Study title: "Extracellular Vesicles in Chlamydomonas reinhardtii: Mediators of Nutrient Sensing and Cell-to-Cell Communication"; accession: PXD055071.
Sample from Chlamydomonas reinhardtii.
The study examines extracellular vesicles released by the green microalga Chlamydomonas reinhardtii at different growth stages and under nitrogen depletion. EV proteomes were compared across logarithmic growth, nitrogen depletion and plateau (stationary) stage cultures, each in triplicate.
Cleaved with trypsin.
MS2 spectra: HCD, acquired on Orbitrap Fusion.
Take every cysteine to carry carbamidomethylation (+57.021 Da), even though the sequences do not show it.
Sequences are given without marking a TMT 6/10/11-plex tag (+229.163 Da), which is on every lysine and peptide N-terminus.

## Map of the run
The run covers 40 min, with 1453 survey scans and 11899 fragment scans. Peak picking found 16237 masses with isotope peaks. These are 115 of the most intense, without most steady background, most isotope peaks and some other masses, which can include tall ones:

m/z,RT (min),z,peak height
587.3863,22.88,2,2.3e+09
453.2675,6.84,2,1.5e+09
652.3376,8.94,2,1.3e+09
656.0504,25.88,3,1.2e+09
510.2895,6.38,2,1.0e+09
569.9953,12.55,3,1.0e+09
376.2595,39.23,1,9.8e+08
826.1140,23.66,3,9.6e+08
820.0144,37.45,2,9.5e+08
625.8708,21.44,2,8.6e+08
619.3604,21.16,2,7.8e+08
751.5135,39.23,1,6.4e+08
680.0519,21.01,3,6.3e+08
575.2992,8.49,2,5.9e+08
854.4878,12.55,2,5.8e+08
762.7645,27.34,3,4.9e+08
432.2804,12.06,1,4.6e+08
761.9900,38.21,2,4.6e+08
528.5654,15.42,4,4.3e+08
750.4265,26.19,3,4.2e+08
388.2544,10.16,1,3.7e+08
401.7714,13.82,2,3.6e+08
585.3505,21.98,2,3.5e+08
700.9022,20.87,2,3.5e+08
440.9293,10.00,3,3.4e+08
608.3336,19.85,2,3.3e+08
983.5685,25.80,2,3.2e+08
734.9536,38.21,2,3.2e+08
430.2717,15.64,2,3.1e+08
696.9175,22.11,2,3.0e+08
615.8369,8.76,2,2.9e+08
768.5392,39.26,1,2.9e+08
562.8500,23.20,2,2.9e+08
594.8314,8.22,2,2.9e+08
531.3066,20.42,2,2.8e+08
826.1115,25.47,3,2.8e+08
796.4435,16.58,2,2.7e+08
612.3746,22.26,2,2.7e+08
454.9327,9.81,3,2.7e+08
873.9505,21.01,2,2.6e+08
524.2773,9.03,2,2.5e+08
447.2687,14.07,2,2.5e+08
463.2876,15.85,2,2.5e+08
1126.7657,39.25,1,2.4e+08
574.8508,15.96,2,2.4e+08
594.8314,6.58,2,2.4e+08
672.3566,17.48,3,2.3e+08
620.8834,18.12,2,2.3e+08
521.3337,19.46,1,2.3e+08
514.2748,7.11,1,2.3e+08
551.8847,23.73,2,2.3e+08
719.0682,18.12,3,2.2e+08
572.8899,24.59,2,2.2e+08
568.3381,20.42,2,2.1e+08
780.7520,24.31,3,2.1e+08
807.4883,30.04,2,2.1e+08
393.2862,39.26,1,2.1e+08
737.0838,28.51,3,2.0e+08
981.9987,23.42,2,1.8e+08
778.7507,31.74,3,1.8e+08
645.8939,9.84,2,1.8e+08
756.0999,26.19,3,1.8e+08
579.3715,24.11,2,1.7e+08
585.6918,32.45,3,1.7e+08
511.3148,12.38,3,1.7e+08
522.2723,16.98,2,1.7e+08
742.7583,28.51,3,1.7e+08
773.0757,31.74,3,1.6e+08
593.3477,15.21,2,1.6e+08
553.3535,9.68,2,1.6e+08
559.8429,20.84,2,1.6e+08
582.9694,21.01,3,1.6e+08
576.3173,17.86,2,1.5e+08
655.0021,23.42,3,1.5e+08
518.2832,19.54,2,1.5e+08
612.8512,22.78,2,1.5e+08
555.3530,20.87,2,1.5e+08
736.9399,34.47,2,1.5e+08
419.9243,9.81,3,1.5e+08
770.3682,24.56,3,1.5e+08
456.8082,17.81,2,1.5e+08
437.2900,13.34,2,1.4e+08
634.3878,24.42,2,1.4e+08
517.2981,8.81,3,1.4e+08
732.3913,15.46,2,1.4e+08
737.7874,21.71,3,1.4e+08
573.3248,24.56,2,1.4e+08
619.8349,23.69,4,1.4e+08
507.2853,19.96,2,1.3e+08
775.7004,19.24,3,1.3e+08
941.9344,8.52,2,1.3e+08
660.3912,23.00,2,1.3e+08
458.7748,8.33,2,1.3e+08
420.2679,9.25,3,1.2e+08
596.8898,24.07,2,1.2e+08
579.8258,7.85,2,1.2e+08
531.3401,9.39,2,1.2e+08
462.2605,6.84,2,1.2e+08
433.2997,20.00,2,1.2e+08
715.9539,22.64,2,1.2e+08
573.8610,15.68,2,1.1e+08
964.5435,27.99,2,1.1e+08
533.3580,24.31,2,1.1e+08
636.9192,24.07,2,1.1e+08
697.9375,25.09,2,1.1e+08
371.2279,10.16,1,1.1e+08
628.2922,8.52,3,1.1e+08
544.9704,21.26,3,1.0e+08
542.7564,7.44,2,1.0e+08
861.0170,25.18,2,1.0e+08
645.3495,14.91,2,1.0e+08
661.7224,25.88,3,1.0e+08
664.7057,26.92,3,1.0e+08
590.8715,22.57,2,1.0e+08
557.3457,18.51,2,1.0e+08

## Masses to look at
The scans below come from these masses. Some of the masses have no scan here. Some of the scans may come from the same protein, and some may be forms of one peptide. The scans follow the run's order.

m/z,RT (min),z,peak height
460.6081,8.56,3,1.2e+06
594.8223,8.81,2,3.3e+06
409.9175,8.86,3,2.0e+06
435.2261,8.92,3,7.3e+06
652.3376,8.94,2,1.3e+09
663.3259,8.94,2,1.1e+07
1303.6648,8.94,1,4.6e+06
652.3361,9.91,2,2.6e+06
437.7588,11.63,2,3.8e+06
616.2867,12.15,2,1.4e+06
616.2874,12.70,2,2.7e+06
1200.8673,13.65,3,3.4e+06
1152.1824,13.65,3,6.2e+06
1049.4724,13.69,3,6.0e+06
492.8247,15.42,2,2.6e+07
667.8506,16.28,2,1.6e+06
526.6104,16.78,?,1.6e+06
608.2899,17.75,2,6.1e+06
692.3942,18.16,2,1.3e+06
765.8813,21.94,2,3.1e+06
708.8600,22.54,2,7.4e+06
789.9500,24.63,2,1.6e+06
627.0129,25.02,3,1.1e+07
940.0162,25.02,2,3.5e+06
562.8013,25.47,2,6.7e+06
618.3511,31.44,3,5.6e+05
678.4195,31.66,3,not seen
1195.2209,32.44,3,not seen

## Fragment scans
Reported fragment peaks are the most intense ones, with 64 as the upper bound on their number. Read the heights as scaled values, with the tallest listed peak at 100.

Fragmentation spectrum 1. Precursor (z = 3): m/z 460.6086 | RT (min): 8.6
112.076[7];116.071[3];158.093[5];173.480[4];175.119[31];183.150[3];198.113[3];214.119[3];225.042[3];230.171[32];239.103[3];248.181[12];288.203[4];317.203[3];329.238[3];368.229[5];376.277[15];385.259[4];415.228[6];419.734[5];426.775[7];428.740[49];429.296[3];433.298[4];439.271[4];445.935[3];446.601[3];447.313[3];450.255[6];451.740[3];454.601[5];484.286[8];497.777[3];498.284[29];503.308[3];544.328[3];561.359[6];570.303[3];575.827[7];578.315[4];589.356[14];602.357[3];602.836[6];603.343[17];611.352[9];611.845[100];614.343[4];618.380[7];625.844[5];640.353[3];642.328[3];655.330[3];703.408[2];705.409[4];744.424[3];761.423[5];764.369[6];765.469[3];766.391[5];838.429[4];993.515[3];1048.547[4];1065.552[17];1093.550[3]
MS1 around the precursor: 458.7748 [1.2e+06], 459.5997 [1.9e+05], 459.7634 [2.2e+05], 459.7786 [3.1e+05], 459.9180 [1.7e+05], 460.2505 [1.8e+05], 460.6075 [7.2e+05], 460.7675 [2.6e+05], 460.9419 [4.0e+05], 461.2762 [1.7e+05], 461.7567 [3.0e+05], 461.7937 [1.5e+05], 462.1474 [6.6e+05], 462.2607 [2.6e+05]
Possible sequences:
1. STM(diox)GKPIR | 90%
Fragment assignments:
mz,ion
175.119,y(1)
288.203,y(2)
385.259,y(3)
317.203,b(1)
498.284,b(5)(2+)
158.093,y(1)-NH3
368.229,y(3)-NH3
454.601,p-H2O(3+)
230.171,cleaved tag

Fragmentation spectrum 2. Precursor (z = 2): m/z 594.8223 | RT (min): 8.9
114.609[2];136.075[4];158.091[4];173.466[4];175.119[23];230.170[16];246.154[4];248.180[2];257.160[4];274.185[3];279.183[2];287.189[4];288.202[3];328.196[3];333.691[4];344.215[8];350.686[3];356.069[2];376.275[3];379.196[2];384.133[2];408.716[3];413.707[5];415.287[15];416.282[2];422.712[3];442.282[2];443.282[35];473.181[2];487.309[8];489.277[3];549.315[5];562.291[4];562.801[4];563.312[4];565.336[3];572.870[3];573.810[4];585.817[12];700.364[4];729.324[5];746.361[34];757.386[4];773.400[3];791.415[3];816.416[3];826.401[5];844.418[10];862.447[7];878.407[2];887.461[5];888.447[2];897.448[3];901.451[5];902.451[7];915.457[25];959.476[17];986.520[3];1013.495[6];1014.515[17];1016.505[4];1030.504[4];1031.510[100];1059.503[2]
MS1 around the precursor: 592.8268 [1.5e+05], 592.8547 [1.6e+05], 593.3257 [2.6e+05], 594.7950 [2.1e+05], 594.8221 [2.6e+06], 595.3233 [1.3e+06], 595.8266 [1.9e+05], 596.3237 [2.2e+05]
Possible sequences:
1. GGVPCGSAVR | 99%
Fragment assignments:
mz,ion
175.119,y(1)
274.185,y(2)
489.277,y(5)
746.361,y(7)
902.451,y(9)
287.189,b(1)
344.215,b(2)
443.282,b(3)
700.364,b(5)
757.386,b(6)
844.418,b(7)
915.457,b(8)
1014.515,b(9)
158.091,y(1)-NH3
257.160,y(2)-NH3
328.196,y(3)-NH3
826.401,b(7)-H2O
897.448,b(8)-H2O
415.287,a(3)
887.461,a(8)
585.817,p-H2O(2+)
473.181,int PCGSA
230.170,cleaved tag

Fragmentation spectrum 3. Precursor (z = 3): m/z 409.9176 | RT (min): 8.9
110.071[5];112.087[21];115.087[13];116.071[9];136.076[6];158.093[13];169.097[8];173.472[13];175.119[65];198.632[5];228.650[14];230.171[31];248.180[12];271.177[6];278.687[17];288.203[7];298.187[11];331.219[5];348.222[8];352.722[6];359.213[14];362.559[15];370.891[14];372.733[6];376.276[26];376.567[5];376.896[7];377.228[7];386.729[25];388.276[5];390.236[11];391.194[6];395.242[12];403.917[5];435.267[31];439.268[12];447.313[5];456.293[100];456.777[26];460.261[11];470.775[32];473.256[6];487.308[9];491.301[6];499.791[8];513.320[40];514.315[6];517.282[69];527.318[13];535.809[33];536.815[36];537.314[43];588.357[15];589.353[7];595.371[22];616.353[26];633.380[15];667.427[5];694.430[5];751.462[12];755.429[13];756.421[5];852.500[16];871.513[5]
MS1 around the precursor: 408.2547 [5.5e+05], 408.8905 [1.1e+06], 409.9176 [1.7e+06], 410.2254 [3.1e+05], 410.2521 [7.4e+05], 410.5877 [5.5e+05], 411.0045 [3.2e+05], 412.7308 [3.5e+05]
Possible sequences:
1. ETGVRPALR | 99%
Fragment assignments:
mz,ion
175.119,y(1)
288.203,y(2)
456.293,y(4)
228.650,y(4)(2+)
435.267,y(8)(2+)
359.213,b(1)
460.261,b(2)
517.282,b(3)
616.353,b(4)
386.729,b(5)(2+)
470.775,b(7)(2+)
527.318,b(8)(2+)
158.093,y(1)-NH3
271.177,y(2)-NH3
439.268,y(4)-NH3
595.371,y(5)-NH3
298.187,y(5)-NH3(2+)
694.430,y(6)-NH3
751.462,y(7)-NH3
852.500,y(8)-NH3
755.429,b(5)-NH3
331.219,a(1)
588.357,a(4)
403.917,p-H2O(3+)
169.097,int PA
112.087,R-NH3 immonium
230.171,cleaved tag

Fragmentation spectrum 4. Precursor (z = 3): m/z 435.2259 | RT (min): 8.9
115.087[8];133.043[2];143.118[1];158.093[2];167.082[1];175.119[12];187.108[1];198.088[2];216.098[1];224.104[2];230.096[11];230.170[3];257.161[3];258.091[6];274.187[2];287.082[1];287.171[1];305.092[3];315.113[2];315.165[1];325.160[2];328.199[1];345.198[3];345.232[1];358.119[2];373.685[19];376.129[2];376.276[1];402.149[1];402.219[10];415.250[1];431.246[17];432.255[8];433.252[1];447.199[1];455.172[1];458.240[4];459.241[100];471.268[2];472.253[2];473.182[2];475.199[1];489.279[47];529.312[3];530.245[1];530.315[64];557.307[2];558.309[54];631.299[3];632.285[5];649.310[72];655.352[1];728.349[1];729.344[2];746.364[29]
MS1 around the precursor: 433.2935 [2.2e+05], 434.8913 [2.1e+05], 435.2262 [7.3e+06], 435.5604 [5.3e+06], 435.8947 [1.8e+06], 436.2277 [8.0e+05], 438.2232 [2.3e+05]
Compared with scan 2, this peptide measures about 115.03 Da heavier. Recurring here: scan 2's y(1), y(2), y(5) and y(7). Shifted by that mass: that scan's b(1) to 402.219 (b(2) here), b(2) to 459.241 (b(3) here), b(3) to 558.309 (b(4) here).
Possible sequences:
1. DGGVPCGSAVR | 99%
Fragment assignments:
mz,ion
175.119,y(1)
274.187,y(2)
432.255,y(4)
489.279,y(5)
649.310,y(6)
325.160,y(6)(2+)
746.364,y(7)
373.685,y(7)(2+)
345.198,b(1)
402.219,b(2)
459.241,b(3)
558.309,b(4)
158.093,y(1)-NH3
257.161,y(2)-NH3
328.199,y(3)-NH3
471.268,y(5)-H2O
472.253,y(5)-NH3
631.299,y(6)-H2O
632.285,y(6)-NH3
728.349,y(7)-H2O
431.246,a(3)
530.315,a(4)
198.088,int GSA-H2O
216.098,int GSA
230.096,int PC-CO
258.091,int PC
287.082,int CGS-H2O
305.092,int CGS
315.113,int PCG
315.165,int GSAV
376.129,int CGSA
473.182,int PCGSA
133.043,C(cam) immonium
230.170,cleaved tag

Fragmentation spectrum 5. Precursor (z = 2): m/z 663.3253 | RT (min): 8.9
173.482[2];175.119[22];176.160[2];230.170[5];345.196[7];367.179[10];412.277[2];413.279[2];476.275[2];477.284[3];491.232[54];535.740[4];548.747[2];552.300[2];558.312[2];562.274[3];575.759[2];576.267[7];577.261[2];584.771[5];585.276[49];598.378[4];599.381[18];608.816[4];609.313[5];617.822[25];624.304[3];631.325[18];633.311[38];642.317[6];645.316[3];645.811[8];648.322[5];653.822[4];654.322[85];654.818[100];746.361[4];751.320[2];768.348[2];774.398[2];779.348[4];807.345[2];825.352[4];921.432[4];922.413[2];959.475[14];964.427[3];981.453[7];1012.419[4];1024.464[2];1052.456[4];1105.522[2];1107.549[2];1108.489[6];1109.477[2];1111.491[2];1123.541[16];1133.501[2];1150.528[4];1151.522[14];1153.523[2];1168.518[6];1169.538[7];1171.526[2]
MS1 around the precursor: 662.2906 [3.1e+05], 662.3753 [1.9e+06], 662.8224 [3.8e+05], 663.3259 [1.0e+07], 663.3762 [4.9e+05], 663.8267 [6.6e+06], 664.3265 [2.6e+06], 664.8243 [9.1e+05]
Possible sequences: unknown

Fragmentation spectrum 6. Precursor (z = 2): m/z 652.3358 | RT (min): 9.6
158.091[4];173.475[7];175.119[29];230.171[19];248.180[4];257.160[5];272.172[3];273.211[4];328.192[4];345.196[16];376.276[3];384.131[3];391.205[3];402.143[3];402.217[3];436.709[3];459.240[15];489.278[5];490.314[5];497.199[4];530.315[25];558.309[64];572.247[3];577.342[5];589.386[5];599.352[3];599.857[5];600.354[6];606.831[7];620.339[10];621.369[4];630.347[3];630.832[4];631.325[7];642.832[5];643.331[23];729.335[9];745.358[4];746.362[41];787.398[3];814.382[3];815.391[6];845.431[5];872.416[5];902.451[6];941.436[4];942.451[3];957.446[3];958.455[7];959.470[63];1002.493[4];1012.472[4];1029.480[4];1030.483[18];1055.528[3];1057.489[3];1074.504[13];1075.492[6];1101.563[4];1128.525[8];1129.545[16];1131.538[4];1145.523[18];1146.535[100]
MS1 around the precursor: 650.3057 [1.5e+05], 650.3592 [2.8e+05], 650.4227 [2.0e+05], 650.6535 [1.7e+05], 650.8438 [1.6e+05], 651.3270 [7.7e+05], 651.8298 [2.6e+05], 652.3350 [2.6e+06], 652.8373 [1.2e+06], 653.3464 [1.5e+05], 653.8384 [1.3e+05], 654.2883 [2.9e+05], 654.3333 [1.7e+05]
The same neutral mass as scan 4, at another charge. Recurring here: scan 4's b(1), b(2), b(3), b(4), y(1), y(5) and y(7).
Possible sequences:
1. DGGVPCGSAVR | 99%
Fragment assignments:
mz,ion
175.119,y(1)
489.278,y(5)
746.362,y(7)
845.431,y(8)
902.451,y(9)
959.470,y(10)
345.196,b(1)
402.217,b(2)
459.240,b(3)
558.309,b(4)
815.391,b(6)
872.416,b(7)
1030.483,b(9)
1129.545,b(10)
158.091,y(1)-NH3
257.160,y(2)-NH3
729.335,y(7)-NH3
942.451,y(10)-NH3
941.436,b(8)-H2O
1012.472,b(9)-H2O
530.315,a(4)
787.398,a(6)
1002.493,a(9)
1101.563,a(10)
643.331,p-H2O(2+)
402.143,int PCGS
572.247,int PCGSAV
230.171,cleaved tag

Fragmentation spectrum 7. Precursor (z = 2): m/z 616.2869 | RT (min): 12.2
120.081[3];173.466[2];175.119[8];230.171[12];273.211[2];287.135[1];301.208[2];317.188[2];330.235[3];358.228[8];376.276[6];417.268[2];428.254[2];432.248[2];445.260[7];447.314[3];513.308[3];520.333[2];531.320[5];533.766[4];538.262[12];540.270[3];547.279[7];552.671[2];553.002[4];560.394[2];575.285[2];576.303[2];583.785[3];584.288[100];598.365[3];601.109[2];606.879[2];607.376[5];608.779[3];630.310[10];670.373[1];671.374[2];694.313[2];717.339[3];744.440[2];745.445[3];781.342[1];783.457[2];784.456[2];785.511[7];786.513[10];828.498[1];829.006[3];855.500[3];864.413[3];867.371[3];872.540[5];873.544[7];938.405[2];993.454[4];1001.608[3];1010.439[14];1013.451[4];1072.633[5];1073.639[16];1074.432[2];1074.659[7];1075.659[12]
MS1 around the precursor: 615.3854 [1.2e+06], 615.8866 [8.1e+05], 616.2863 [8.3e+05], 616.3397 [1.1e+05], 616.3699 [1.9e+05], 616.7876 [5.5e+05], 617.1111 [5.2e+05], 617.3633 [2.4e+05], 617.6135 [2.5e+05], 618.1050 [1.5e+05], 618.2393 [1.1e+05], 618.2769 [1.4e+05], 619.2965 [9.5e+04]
Possible sequences:
1. AMM(ox)DSFER | 65%
Fragment assignments:
mz,ion
175.119,y(1)
538.262,y(4)
301.208,b(1)
432.248,b(2)
694.313,b(4)
781.342,b(5)
287.135,y(2)-NH3
867.371,y(7)-CH4SO
630.310,b(4)-CH4SO
864.413,b(6)-CH4SO
993.454,b(7)-CH4SO
273.211,a(1)
584.288,p-CH4SO(2+)
120.081,F immonium
230.171,cleaved tag

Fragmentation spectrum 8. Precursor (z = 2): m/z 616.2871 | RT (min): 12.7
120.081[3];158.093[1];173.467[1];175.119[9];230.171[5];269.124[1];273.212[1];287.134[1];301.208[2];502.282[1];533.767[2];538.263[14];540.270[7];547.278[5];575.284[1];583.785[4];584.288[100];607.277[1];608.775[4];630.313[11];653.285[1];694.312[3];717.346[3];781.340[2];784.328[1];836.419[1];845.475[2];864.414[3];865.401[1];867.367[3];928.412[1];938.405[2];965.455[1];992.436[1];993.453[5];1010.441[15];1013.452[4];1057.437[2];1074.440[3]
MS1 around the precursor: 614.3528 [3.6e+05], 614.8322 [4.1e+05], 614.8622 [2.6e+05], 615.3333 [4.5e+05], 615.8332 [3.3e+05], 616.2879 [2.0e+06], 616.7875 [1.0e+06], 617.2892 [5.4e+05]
Possible sequences:
1. AM(ox)MDSFER | 95%
2. AMM(ox)DSFER | 5%
These differ only in where the modification sits.
Fragment assignments (best match):
mz,ion
175.119,y(1)
538.263,y(4)
653.285,y(5)
784.328,y(6)
301.208,b(1)
694.312,b(4)
781.340,b(5)
928.412,b(6)
158.093,y(1)-NH3
287.134,y(2)-NH3
867.367,y(7)-CH4SO
630.313,b(4)-CH4SO
717.346,b(5)-CH4SO
864.414,b(6)-CH4SO
993.453,b(7)-CH4SO
273.212,a(1)
584.288,p-CH4SO(2+)
607.277,p-H2O(2+)
120.081,F immonium
230.171,cleaved tag

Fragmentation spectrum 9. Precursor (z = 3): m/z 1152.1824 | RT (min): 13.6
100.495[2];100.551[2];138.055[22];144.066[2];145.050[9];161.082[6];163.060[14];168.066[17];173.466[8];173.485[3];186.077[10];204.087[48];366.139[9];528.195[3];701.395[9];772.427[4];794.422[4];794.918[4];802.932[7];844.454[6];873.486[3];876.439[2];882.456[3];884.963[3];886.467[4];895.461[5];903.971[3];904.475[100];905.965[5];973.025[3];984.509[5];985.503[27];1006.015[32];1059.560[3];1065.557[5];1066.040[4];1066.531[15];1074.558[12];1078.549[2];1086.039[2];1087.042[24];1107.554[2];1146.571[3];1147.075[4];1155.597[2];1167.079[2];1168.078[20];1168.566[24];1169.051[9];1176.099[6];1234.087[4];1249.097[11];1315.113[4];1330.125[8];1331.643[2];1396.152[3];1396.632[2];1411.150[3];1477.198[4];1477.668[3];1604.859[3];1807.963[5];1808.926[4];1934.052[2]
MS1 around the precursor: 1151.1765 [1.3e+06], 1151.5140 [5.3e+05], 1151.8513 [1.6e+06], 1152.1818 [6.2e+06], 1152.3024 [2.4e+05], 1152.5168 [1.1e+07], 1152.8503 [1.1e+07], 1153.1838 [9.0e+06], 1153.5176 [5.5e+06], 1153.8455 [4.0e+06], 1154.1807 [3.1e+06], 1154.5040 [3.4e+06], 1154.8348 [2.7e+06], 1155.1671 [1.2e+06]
Possible sequences:
1. NTTWTAPAGTTVR carrying about 1849 Da of N-glycan of unsettled composition, taking the precursor as the M+1 isotope peak | 90%
Fragment assignments:
mz,ion
701.395,y(7)
772.427,y(8)
873.486,y(9)
1059.560,y(10)
904.475,b(6)
886.467,b(6)-H2O
984.509,b(7)-NH3
138.055,HexNAc fragment
144.066,HexNAc fragment
168.066,HexNAc-2H2O
186.077,HexNAc-H2O
204.087,HexNAc
366.139,HexHexNAc
528.195,Hex2HexNAc
802.932,Y0(2+)
1006.015,Y2(2+)
1087.042,Y3(2+)
1168.078,Y4(2+)
1249.097,Y5(2+)
1604.859,Y0

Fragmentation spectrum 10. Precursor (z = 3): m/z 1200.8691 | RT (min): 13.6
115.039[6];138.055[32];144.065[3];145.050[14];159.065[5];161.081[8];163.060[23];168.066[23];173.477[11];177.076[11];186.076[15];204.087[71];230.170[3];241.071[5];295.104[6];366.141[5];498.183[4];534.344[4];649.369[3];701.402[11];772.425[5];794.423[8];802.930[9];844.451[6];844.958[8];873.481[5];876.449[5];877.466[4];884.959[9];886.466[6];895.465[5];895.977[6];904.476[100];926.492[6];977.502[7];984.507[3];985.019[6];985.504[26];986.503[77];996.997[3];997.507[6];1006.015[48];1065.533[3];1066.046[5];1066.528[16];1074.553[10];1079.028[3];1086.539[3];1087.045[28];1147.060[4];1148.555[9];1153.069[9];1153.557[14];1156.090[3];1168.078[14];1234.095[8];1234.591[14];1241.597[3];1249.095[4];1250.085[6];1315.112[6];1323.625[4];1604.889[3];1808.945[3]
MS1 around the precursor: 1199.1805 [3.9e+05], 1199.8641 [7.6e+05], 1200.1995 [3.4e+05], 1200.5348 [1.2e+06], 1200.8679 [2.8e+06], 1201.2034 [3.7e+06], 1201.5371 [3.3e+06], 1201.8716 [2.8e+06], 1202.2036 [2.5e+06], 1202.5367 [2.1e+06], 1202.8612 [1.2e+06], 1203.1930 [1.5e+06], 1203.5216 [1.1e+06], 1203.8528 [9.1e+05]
Possible sequences:
1. NTTWTAPAGTTVR, glycosylated (about 1996 Da of glycan, composition uncertain) | 90%
Fragment assignments:
mz,ion
701.402,y(7)
772.425,y(8)
873.481,y(9)
904.476,b(6)
886.466,b(6)-H2O
984.507,b(7)-NH3
138.055,HexNAc fragment
144.065,HexNAc fragment
168.066,HexNAc-2H2O
186.076,HexNAc-H2O
204.087,HexNAc
366.141,HexHexNAc
802.930,Y0(2+)
1006.015,Y2(2+)
1087.045,Y3(2+)
1168.078,Y4(2+)
1249.095,Y5(2+)
1604.889,Y0
230.170,cleaved tag

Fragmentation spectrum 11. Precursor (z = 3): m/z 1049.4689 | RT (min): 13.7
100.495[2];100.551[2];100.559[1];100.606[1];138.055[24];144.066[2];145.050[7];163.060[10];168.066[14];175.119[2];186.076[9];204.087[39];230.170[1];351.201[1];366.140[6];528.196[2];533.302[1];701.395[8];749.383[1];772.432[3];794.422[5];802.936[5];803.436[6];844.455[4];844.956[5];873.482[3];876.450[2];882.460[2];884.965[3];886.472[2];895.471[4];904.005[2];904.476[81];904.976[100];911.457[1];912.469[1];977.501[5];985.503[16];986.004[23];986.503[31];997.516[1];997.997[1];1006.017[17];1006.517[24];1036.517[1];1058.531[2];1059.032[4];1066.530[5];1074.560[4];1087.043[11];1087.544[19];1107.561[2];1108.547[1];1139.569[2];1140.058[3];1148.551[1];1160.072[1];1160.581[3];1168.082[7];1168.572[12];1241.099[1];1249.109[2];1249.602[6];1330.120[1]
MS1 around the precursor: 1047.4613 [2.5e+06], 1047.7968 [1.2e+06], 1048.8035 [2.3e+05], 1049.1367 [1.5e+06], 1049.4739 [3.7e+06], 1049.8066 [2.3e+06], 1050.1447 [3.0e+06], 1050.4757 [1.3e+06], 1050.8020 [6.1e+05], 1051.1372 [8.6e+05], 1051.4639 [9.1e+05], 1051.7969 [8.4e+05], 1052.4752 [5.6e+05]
Possible sequences:
1. NTTWTAPAGTTVR carrying about 1541 Da of N-glycan of unsettled composition, taking the precursor as the M+1 isotope peak | 90%
Fragment assignments:
mz,ion
175.119,y(1)
533.302,y(5)
701.395,y(7)
351.201,y(7)(2+)
772.432,y(8)
873.482,y(9)
904.476,b(6)
886.472,b(6)-H2O
138.055,HexNAc fragment
144.066,HexNAc fragment
168.066,HexNAc-2H2O
186.076,HexNAc-H2O
204.087,HexNAc
366.140,HexHexNAc
528.196,Hex2HexNAc
802.936,Y0(2+)
1006.017,Y2(2+)
1087.043,Y3(2+)
1249.109,Y5(2+)
230.170,cleaved tag
803.436,Y0(2+) iso1
1006.517,Y2(2+) iso1
1087.544,Y3(2+) iso1
1249.602,Y5(2+) iso1

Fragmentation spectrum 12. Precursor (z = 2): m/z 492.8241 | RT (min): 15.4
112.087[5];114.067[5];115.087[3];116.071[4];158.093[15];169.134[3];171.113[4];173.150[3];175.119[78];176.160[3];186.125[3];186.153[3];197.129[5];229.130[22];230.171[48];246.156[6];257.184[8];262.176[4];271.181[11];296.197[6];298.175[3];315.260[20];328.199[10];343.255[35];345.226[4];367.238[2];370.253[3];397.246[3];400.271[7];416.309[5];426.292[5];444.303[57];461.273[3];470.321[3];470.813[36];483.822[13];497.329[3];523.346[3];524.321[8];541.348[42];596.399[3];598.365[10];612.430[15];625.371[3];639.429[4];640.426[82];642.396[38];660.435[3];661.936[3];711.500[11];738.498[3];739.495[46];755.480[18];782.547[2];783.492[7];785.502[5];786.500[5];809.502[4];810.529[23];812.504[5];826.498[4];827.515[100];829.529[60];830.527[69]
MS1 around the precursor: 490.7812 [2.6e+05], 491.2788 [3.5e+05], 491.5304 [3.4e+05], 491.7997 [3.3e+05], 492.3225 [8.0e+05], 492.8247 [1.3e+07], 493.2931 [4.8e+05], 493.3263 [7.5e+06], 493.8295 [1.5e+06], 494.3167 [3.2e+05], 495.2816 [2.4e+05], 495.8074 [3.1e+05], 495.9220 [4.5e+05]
Possible sequences:
1. LTPVVAR | 99%
Fragment assignments:
mz,ion
175.119,y(1)
246.156,y(2)
345.226,y(3)
642.396,y(6)
343.255,b(1)
444.303,b(2)
640.426,b(4)
739.495,b(5)
810.529,b(6)
158.093,y(1)-NH3
229.130,y(2)-NH3
328.199,y(3)-NH3
524.321,y(5)-NH3
625.371,y(6)-NH3
426.292,b(2)-H2O
523.346,b(3)-H2O
315.260,a(1)
416.309,a(2)
612.430,a(4)
711.500,a(5)
483.822,p-H2O(2+)
169.134,int PV-CO
171.113,int VA
197.129,int PV
296.197,int PVV
298.175,int TPV
367.238,int PVVA
397.246,int TPVV
112.087,R-NH3 immonium
230.171,cleaved tag

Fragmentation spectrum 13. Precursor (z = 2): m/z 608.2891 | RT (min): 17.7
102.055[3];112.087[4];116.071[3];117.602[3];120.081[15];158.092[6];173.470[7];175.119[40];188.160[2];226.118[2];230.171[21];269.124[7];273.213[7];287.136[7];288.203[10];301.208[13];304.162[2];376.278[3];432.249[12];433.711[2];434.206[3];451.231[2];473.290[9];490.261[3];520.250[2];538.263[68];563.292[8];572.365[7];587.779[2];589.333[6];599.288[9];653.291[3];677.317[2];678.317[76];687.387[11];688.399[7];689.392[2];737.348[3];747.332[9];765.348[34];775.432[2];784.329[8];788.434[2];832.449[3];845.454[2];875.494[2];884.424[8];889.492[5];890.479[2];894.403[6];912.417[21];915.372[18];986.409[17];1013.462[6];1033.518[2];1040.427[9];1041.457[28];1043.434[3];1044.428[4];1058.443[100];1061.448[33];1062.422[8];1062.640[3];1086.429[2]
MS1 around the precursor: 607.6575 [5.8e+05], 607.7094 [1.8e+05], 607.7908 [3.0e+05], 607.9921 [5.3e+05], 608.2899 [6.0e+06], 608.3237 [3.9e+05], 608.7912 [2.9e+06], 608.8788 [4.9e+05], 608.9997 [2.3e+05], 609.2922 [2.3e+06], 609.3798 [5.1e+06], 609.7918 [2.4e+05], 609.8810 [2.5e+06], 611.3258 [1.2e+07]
Against scan 8, this peptide measures about 16.00 Da lighter. Recurring here: scan 8's b(1), y(1), y(4), y(5) and y(6). Shifted by that mass: scan 8's b(4) to 678.317, b(5) to 765.348, b(6) to 912.417.
Possible sequences:
1. AMMDSFER | 99%
Fragment assignments:
mz,ion
175.119,y(1)
304.162,y(2)
451.231,y(3)
538.263,y(4)
653.291,y(5)
784.329,y(6)
915.372,y(7)
301.208,b(1)
432.249,b(2)
563.292,b(3)
678.317,b(4)
765.348,b(5)
912.417,b(6)
1041.457,b(7)
158.092,y(1)-NH3
287.136,y(2)-NH3
434.206,y(3)-NH3
520.250,y(4)-H2O
747.332,b(5)-H2O
894.403,b(6)-H2O
273.213,a(1)
884.424,a(6)
1013.462,a(7)
599.288,p-H2O(2+)
102.055,E immonium
112.087,R-NH3 immonium
120.081,F immonium
230.171,cleaved tag

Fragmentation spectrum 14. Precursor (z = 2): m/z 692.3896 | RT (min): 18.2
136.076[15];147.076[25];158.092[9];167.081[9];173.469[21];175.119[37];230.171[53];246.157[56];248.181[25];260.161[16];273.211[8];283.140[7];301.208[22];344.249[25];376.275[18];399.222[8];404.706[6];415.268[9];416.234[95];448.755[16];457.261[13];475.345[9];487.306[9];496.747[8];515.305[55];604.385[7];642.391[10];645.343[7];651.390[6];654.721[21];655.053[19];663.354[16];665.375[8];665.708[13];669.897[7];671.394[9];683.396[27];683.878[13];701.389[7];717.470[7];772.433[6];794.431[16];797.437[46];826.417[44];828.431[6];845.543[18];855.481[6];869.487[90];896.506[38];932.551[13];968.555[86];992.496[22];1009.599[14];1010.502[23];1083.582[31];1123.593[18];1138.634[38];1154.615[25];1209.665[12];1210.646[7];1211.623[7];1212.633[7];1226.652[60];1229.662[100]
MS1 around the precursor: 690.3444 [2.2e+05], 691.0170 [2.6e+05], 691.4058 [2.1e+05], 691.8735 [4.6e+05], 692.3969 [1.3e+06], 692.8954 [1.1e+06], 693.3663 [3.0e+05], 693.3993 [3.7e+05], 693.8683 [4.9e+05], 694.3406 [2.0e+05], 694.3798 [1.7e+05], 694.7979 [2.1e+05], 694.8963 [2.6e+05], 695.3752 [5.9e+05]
Possible sequences:
1. ADVPANVIEAR | 90%
Fragment assignments:
mz,ion
175.119,y(1)
246.157,y(2)
701.389,y(6)
772.433,y(7)
869.487,y(8)
968.555,y(9)
1083.582,y(10)
301.208,b(1)
416.234,b(2)
515.305,b(3)
683.396,b(5)
797.437,b(6)
896.506,b(7)
1009.599,b(8)
1138.634,b(9)
1209.665,b(10)
158.092,y(1)-NH3
273.211,a(1)
487.306,a(3)
683.878,p-NH3(2+)
283.140,int PAN
230.171,cleaved tag

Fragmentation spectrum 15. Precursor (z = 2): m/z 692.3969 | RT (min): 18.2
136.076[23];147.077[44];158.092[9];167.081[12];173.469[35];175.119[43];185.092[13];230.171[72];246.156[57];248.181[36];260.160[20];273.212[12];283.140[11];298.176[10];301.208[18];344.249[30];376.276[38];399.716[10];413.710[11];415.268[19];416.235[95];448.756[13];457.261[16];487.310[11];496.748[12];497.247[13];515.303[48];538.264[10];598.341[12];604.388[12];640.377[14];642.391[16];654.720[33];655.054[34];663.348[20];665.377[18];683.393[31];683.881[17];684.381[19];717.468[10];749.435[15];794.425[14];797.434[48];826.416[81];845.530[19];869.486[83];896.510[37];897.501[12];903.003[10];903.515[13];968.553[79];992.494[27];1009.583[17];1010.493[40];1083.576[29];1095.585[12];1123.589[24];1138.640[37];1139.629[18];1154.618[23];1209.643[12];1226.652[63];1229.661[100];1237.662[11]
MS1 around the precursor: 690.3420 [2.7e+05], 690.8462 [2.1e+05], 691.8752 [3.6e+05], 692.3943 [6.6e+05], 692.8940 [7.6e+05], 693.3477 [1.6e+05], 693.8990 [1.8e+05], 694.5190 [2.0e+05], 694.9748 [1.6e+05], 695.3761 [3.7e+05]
The same precursor as scan 14 and at about the same time. Shared peaks include scan 14's b(7), b(8), b(9), y(1), y(2), y(8), y(9) and y(10).
Possible sequences:
1. ADVPANVIEAR | 99%
Fragment assignments:
mz,ion
175.119,y(1)
246.156,y(2)
869.486,y(8)
968.553,y(9)
1083.576,y(10)
301.208,b(1)
416.235,b(2)
515.303,b(3)
683.393,b(5)
797.434,b(6)
896.510,b(7)
1009.583,b(8)
1138.640,b(9)
158.092,y(1)-NH3
665.377,b(5)-H2O
273.212,a(1)
487.310,a(3)
683.881,p-NH3(2+)
283.140,int PAN
230.171,cleaved tag
684.381,p-NH3(2+) iso1

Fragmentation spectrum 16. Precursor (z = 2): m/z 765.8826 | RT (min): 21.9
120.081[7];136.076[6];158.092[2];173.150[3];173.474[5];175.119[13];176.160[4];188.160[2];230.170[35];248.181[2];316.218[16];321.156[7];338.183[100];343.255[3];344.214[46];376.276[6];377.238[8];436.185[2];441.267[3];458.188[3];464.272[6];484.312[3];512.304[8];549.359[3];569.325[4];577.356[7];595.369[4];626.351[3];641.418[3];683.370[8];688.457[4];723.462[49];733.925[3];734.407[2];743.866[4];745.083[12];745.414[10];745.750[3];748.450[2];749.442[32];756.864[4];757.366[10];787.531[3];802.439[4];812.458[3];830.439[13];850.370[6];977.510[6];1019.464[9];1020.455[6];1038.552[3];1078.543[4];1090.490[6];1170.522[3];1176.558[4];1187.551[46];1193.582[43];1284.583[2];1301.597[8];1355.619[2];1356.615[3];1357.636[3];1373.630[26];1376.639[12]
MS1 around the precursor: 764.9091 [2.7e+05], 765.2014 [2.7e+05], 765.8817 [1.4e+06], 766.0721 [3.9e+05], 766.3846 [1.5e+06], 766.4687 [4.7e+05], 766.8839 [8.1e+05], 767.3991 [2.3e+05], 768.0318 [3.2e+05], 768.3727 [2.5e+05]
Possible sequences:
1. NPAGGGFFTDYR | 99%
Fragment assignments:
mz,ion
175.119,y(1)
338.183,y(2)
1019.464,y(9)
1090.490,y(10)
1187.551,y(11)
344.214,b(1)
441.267,b(2)
512.304,b(3)
569.325,b(4)
626.351,b(5)
683.370,b(6)
830.439,b(7)
977.510,b(8)
1193.582,b(10)
158.092,y(1)-NH3
321.156,y(2)-NH3
436.185,y(3)-NH3
1170.522,y(11)-NH3
1176.558,b(10)-NH3
316.218,a(1)
484.312,a(3)
802.439,a(7)
757.366,p-NH3(2+)
120.081,F immonium
136.076,Y immonium
230.170,cleaved tag

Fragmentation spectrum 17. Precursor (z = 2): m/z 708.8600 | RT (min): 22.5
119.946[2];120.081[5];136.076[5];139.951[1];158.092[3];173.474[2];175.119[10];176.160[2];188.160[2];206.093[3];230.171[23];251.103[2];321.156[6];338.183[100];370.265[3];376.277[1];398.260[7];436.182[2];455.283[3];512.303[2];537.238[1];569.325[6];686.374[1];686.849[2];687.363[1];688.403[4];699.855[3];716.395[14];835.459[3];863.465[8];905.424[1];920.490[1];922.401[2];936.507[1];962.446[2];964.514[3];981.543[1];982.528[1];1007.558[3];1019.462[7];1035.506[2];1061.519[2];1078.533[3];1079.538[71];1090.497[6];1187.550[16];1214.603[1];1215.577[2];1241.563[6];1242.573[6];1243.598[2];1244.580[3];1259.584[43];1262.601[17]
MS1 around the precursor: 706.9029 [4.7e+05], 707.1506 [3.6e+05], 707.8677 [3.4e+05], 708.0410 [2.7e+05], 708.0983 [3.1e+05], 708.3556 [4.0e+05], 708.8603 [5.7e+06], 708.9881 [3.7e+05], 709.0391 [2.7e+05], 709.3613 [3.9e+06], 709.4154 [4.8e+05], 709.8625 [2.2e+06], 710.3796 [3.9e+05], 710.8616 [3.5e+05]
Against scan 16, the neutral mass is about 114.05 Da lighter. The peaks in common include scan 16's y(1), y(2), y(9) and y(10). Shifted by that mass: scan 16's b(3) to 398.260 (b(2) here), b(4) to 455.283 (b(3) here), b(5) to 512.303 (b(4) here), b(6) to 569.325 (b(5) here), b(7) to 716.395 (b(6) here).
Possible sequences:
1. PAGGGFFTDYR | 99%
Fragment assignments:
mz,ion
175.119,y(1)
338.183,y(2)
905.424,y(7)
962.446,y(8)
1019.462,y(9)
1090.497,y(10)
398.260,b(2)
455.283,b(3)
512.303,b(4)
569.325,b(5)
716.395,b(6)
863.465,b(7)
964.514,b(8)
1079.538,b(9)
158.092,y(1)-NH3
321.156,y(2)-NH3
436.182,y(3)-NH3
1061.519,b(9)-H2O
370.265,a(2)
688.403,a(6)
699.855,p-H2O(2+)
120.081,F immonium
136.076,Y immonium
230.171,cleaved tag

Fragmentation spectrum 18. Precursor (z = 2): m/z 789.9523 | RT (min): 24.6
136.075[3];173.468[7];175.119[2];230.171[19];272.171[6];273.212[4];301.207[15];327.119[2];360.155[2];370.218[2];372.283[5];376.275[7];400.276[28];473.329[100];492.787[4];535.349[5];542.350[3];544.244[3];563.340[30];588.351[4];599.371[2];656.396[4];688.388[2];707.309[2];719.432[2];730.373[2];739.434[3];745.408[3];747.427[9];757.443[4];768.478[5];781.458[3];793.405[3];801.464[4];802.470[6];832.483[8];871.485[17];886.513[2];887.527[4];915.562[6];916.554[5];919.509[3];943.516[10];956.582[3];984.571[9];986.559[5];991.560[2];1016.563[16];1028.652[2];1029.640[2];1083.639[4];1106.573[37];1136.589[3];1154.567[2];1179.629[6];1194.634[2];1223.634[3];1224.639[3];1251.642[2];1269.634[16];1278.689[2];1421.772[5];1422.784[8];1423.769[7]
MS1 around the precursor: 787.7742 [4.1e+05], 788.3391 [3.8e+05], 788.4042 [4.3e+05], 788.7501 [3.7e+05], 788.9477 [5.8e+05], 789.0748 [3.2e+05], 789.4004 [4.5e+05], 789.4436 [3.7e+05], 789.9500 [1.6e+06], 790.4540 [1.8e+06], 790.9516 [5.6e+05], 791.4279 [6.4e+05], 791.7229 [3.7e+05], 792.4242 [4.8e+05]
Possible sequences: unknown

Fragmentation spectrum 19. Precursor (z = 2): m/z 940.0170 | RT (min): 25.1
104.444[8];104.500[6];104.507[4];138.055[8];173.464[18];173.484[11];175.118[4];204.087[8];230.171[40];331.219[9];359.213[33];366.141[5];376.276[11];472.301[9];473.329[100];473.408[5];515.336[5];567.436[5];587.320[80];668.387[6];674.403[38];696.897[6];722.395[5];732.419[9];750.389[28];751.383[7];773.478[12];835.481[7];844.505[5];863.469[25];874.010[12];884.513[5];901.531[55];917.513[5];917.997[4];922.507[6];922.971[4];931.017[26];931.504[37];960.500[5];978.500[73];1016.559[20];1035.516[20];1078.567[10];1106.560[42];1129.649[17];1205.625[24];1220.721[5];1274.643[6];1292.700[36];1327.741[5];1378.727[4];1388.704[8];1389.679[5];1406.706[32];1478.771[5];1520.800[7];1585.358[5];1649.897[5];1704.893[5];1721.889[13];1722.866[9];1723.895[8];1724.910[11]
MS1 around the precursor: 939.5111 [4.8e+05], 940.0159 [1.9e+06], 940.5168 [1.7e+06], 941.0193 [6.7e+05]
Possible sequences:
1. ELDYLDGAVSNPK | 99%
Fragment assignments:
mz,ion
376.276,y(1)
473.329,y(2)
674.403,y(4)
773.478,y(5)
844.505,y(6)
901.531,y(7)
1016.559,y(8)
1129.649,y(9)
1292.700,y(10)
1520.800,y(12)
359.213,b(1)
472.301,b(2)
587.320,b(3)
750.389,b(4)
863.469,b(5)
978.500,b(6)
1035.516,b(7)
1106.560,b(8)
1205.625,b(9)
1406.706,b(11)
884.513,y(7)-NH3
960.500,b(6)-H2O
1274.643,b(10)-H2O
1388.704,b(11)-H2O
1389.679,b(11)-NH3
331.219,a(1)
722.395,a(4)
835.481,a(5)
1078.567,a(8)
931.017,p-H2O(2+)
931.504,p-NH3(2+)
230.171,cleaved tag

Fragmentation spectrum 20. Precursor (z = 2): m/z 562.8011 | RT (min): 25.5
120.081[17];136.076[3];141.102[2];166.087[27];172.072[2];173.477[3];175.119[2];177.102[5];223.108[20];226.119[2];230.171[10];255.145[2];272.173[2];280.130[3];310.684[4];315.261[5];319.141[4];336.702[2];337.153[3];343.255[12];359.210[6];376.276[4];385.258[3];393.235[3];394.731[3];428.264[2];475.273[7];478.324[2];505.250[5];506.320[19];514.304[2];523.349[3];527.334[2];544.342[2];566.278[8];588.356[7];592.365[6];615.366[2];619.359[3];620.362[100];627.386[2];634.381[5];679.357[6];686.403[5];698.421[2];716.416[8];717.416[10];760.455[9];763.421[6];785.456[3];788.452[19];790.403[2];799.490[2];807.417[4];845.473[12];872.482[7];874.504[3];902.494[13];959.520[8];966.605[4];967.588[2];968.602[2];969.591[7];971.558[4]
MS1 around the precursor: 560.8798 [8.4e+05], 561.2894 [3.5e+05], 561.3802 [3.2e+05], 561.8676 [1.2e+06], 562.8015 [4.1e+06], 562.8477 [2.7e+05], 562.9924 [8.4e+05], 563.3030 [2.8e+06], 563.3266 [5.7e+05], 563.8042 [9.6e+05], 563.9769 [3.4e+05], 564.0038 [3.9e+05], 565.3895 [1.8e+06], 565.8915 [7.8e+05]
Possible sequences:
1. LYNPAGGGF | 99%
Fragment assignments:
mz,ion
166.087,y(1)
223.108,y(2)
280.130,y(3)
337.153,y(4)
343.255,b(1)
506.320,b(2)
620.362,b(3)
717.416,b(4)
788.452,b(5)
845.473,b(6)
902.494,b(7)
959.520,b(8)
319.141,y(4)-H2O
315.261,a(1)
478.324,a(2)
592.365,a(3)
760.455,a(5)
874.504,a(7)
172.072,int GGG
226.119,int PAG
120.081,F immonium
136.076,Y immonium
230.171,cleaved tag

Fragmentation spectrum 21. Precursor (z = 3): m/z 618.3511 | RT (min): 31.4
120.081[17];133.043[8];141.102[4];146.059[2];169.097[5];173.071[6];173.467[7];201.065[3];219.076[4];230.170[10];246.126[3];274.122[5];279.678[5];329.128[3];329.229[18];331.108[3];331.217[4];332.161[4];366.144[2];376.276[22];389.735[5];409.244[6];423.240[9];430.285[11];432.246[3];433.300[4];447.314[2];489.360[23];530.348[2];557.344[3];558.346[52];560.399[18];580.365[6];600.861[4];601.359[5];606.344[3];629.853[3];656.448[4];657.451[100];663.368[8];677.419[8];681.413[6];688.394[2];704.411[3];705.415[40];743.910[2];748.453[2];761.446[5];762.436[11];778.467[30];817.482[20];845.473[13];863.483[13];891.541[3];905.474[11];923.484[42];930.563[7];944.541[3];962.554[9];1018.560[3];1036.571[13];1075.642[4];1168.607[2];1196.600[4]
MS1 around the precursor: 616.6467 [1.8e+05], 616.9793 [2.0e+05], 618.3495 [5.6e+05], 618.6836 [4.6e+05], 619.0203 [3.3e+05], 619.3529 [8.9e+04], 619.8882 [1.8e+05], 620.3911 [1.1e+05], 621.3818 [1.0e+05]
Possible sequences:
1. TVQFW(diox)LCPALK | 90%
Fragment assignments:
mz,ion
376.276,y(1)
489.360,y(2)
560.399,y(3)
657.451,y(4)
329.229,y(4)(2+)
817.482,y(5)
409.244,y(5)(2+)
930.563,y(6)
331.217,b(1)
430.285,b(2)
558.346,b(3)
705.415,b(4)
923.484,b(5)
1036.571,b(6)
1196.600,b(7)
688.394,b(4)-NH3
905.474,b(5)-H2O
1018.560,b(6)-H2O
530.348,a(3)
677.419,a(4)
1168.607,a(7)
141.102,int PA-CO
169.097,int PA
246.126,int LC-CO
274.122,int LC
329.128,int CPA
332.161,int W(diox)L
366.144,int FW(diox)
120.081,F immonium
133.043,C(cam) immonium
230.170,cleaved tag

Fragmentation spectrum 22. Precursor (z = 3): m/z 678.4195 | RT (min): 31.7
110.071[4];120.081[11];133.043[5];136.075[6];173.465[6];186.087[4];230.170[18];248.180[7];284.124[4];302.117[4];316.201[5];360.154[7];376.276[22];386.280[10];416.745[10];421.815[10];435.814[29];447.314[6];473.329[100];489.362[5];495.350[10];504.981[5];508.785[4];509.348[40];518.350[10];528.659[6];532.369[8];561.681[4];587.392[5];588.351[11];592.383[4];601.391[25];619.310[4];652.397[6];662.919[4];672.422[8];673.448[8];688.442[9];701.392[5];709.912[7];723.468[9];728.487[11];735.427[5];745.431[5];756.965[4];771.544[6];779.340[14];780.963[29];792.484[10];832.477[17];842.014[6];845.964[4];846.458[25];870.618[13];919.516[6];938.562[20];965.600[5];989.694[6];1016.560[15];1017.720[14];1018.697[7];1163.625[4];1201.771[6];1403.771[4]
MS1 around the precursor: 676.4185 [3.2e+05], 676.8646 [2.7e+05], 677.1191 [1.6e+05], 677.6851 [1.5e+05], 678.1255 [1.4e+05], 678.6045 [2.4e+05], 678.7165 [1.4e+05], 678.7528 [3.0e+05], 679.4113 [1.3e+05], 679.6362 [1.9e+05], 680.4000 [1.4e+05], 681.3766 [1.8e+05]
Possible sequences:
1. LKAVFPSPFDPK | 99%
Fragment assignments:
mz,ion
376.276,y(1)
473.329,y(2)
588.351,y(3)
735.427,y(4)
832.477,y(5)
416.745,y(5)(2+)
919.516,y(6)
1016.560,y(7)
508.785,y(7)(2+)
1163.625,y(8)
771.544,b(3)
386.280,b(3)(2+)
870.618,b(4)
435.814,b(4)(2+)
509.348,b(5)(2+)
1201.771,b(7)
601.391,b(7)(2+)
780.963,b(10)(2+)
592.383,b(7)-H2O(2+)
672.422,p-H2O(3+)
360.154,int PFD
120.081,F immonium
230.170,cleaved tag

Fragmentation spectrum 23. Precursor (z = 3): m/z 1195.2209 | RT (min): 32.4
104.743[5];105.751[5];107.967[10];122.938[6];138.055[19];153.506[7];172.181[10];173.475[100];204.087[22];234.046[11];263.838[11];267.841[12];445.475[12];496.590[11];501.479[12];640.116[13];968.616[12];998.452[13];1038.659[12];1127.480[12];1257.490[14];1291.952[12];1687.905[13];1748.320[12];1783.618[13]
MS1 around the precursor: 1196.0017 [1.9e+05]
Possible sequences: no peptide assigned

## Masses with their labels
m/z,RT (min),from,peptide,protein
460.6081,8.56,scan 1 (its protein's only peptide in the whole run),STM(diox)GKPIR,RPL10A (rests on one peptide)
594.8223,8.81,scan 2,GGVPCGSAVR,gp2
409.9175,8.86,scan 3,ETGVRPALR,Ppc1
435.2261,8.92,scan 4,DGGVPCGSAVR,gp2
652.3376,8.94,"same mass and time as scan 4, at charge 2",DGGVPCGSAVR,gp2
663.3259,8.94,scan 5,unlabelled,-
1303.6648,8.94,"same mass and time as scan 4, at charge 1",DGGVPCGSAVR,gp2
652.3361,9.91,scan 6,DGGVPCGSAVR,gp2
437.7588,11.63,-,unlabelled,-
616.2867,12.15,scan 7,AMM(ox)DSFER (uncertain),"gp2, if the peptide is right"
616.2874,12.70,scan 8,AM(ox)MDSFER (site uncertain),gp2
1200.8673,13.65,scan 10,"NTTWTAPAGTTVR, glycosylated (about 1996 Da of glycan, composition uncertain)",gp2
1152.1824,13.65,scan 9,"NTTWTAPAGTTVR, glycosylated (about 1849 Da of glycan, composition uncertain), taking the precursor as the M+1 isotope peak",gp2
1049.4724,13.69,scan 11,"NTTWTAPAGTTVR with an N-glycan of about 1541 Da, composition not settled, taking the precursor as the M+1 isotope peak",gp2
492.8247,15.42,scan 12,LTPVVAR,"Phosphoglycerate kinase, chloroplastic (P41758)"
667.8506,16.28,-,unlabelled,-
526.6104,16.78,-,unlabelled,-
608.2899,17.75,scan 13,AMMDSFER,gp2
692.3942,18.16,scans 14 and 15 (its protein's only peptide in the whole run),ADVPANVIEAR,Uncharacterized protein (A8J4M8) (rests on one peptide)
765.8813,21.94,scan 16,NPAGGGFFTDYR,gp2
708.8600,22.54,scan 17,PAGGGFFTDYR,gp2
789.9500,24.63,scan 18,unlabelled,-
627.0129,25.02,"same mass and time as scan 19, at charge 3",ELDYLDGAVSNPK,"Phosphoglycerate kinase, chloroplastic (P41758)"
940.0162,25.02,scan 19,ELDYLDGAVSNPK,"Phosphoglycerate kinase, chloroplastic (P41758)"
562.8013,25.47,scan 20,LYNPAGGGF,gp2
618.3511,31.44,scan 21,TVQFW(diox)LCPALK,gp2
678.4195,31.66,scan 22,LKAVFPSPFDPK,gp2
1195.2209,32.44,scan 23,unlabelled,-

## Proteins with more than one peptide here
- Scans 2, 4, 6, 8, 9, 10, 11, 13, 16, 17, 20, 21 and 22: 9 peptides of Cell wall glycoprotein GP2 (gp2, A1KR25). These scans cover residues 847-854, 906-930, 1058-1070, 1092-1102 and 1188-1199 of its 1226 residues. Scan 7 may belong here too.
- Scans 12 and 19: 2 peptides of Phosphoglycerate kinase, chloroplastic (P41758). These scans cover residues 137-143 and 239-251 of its 461 residues.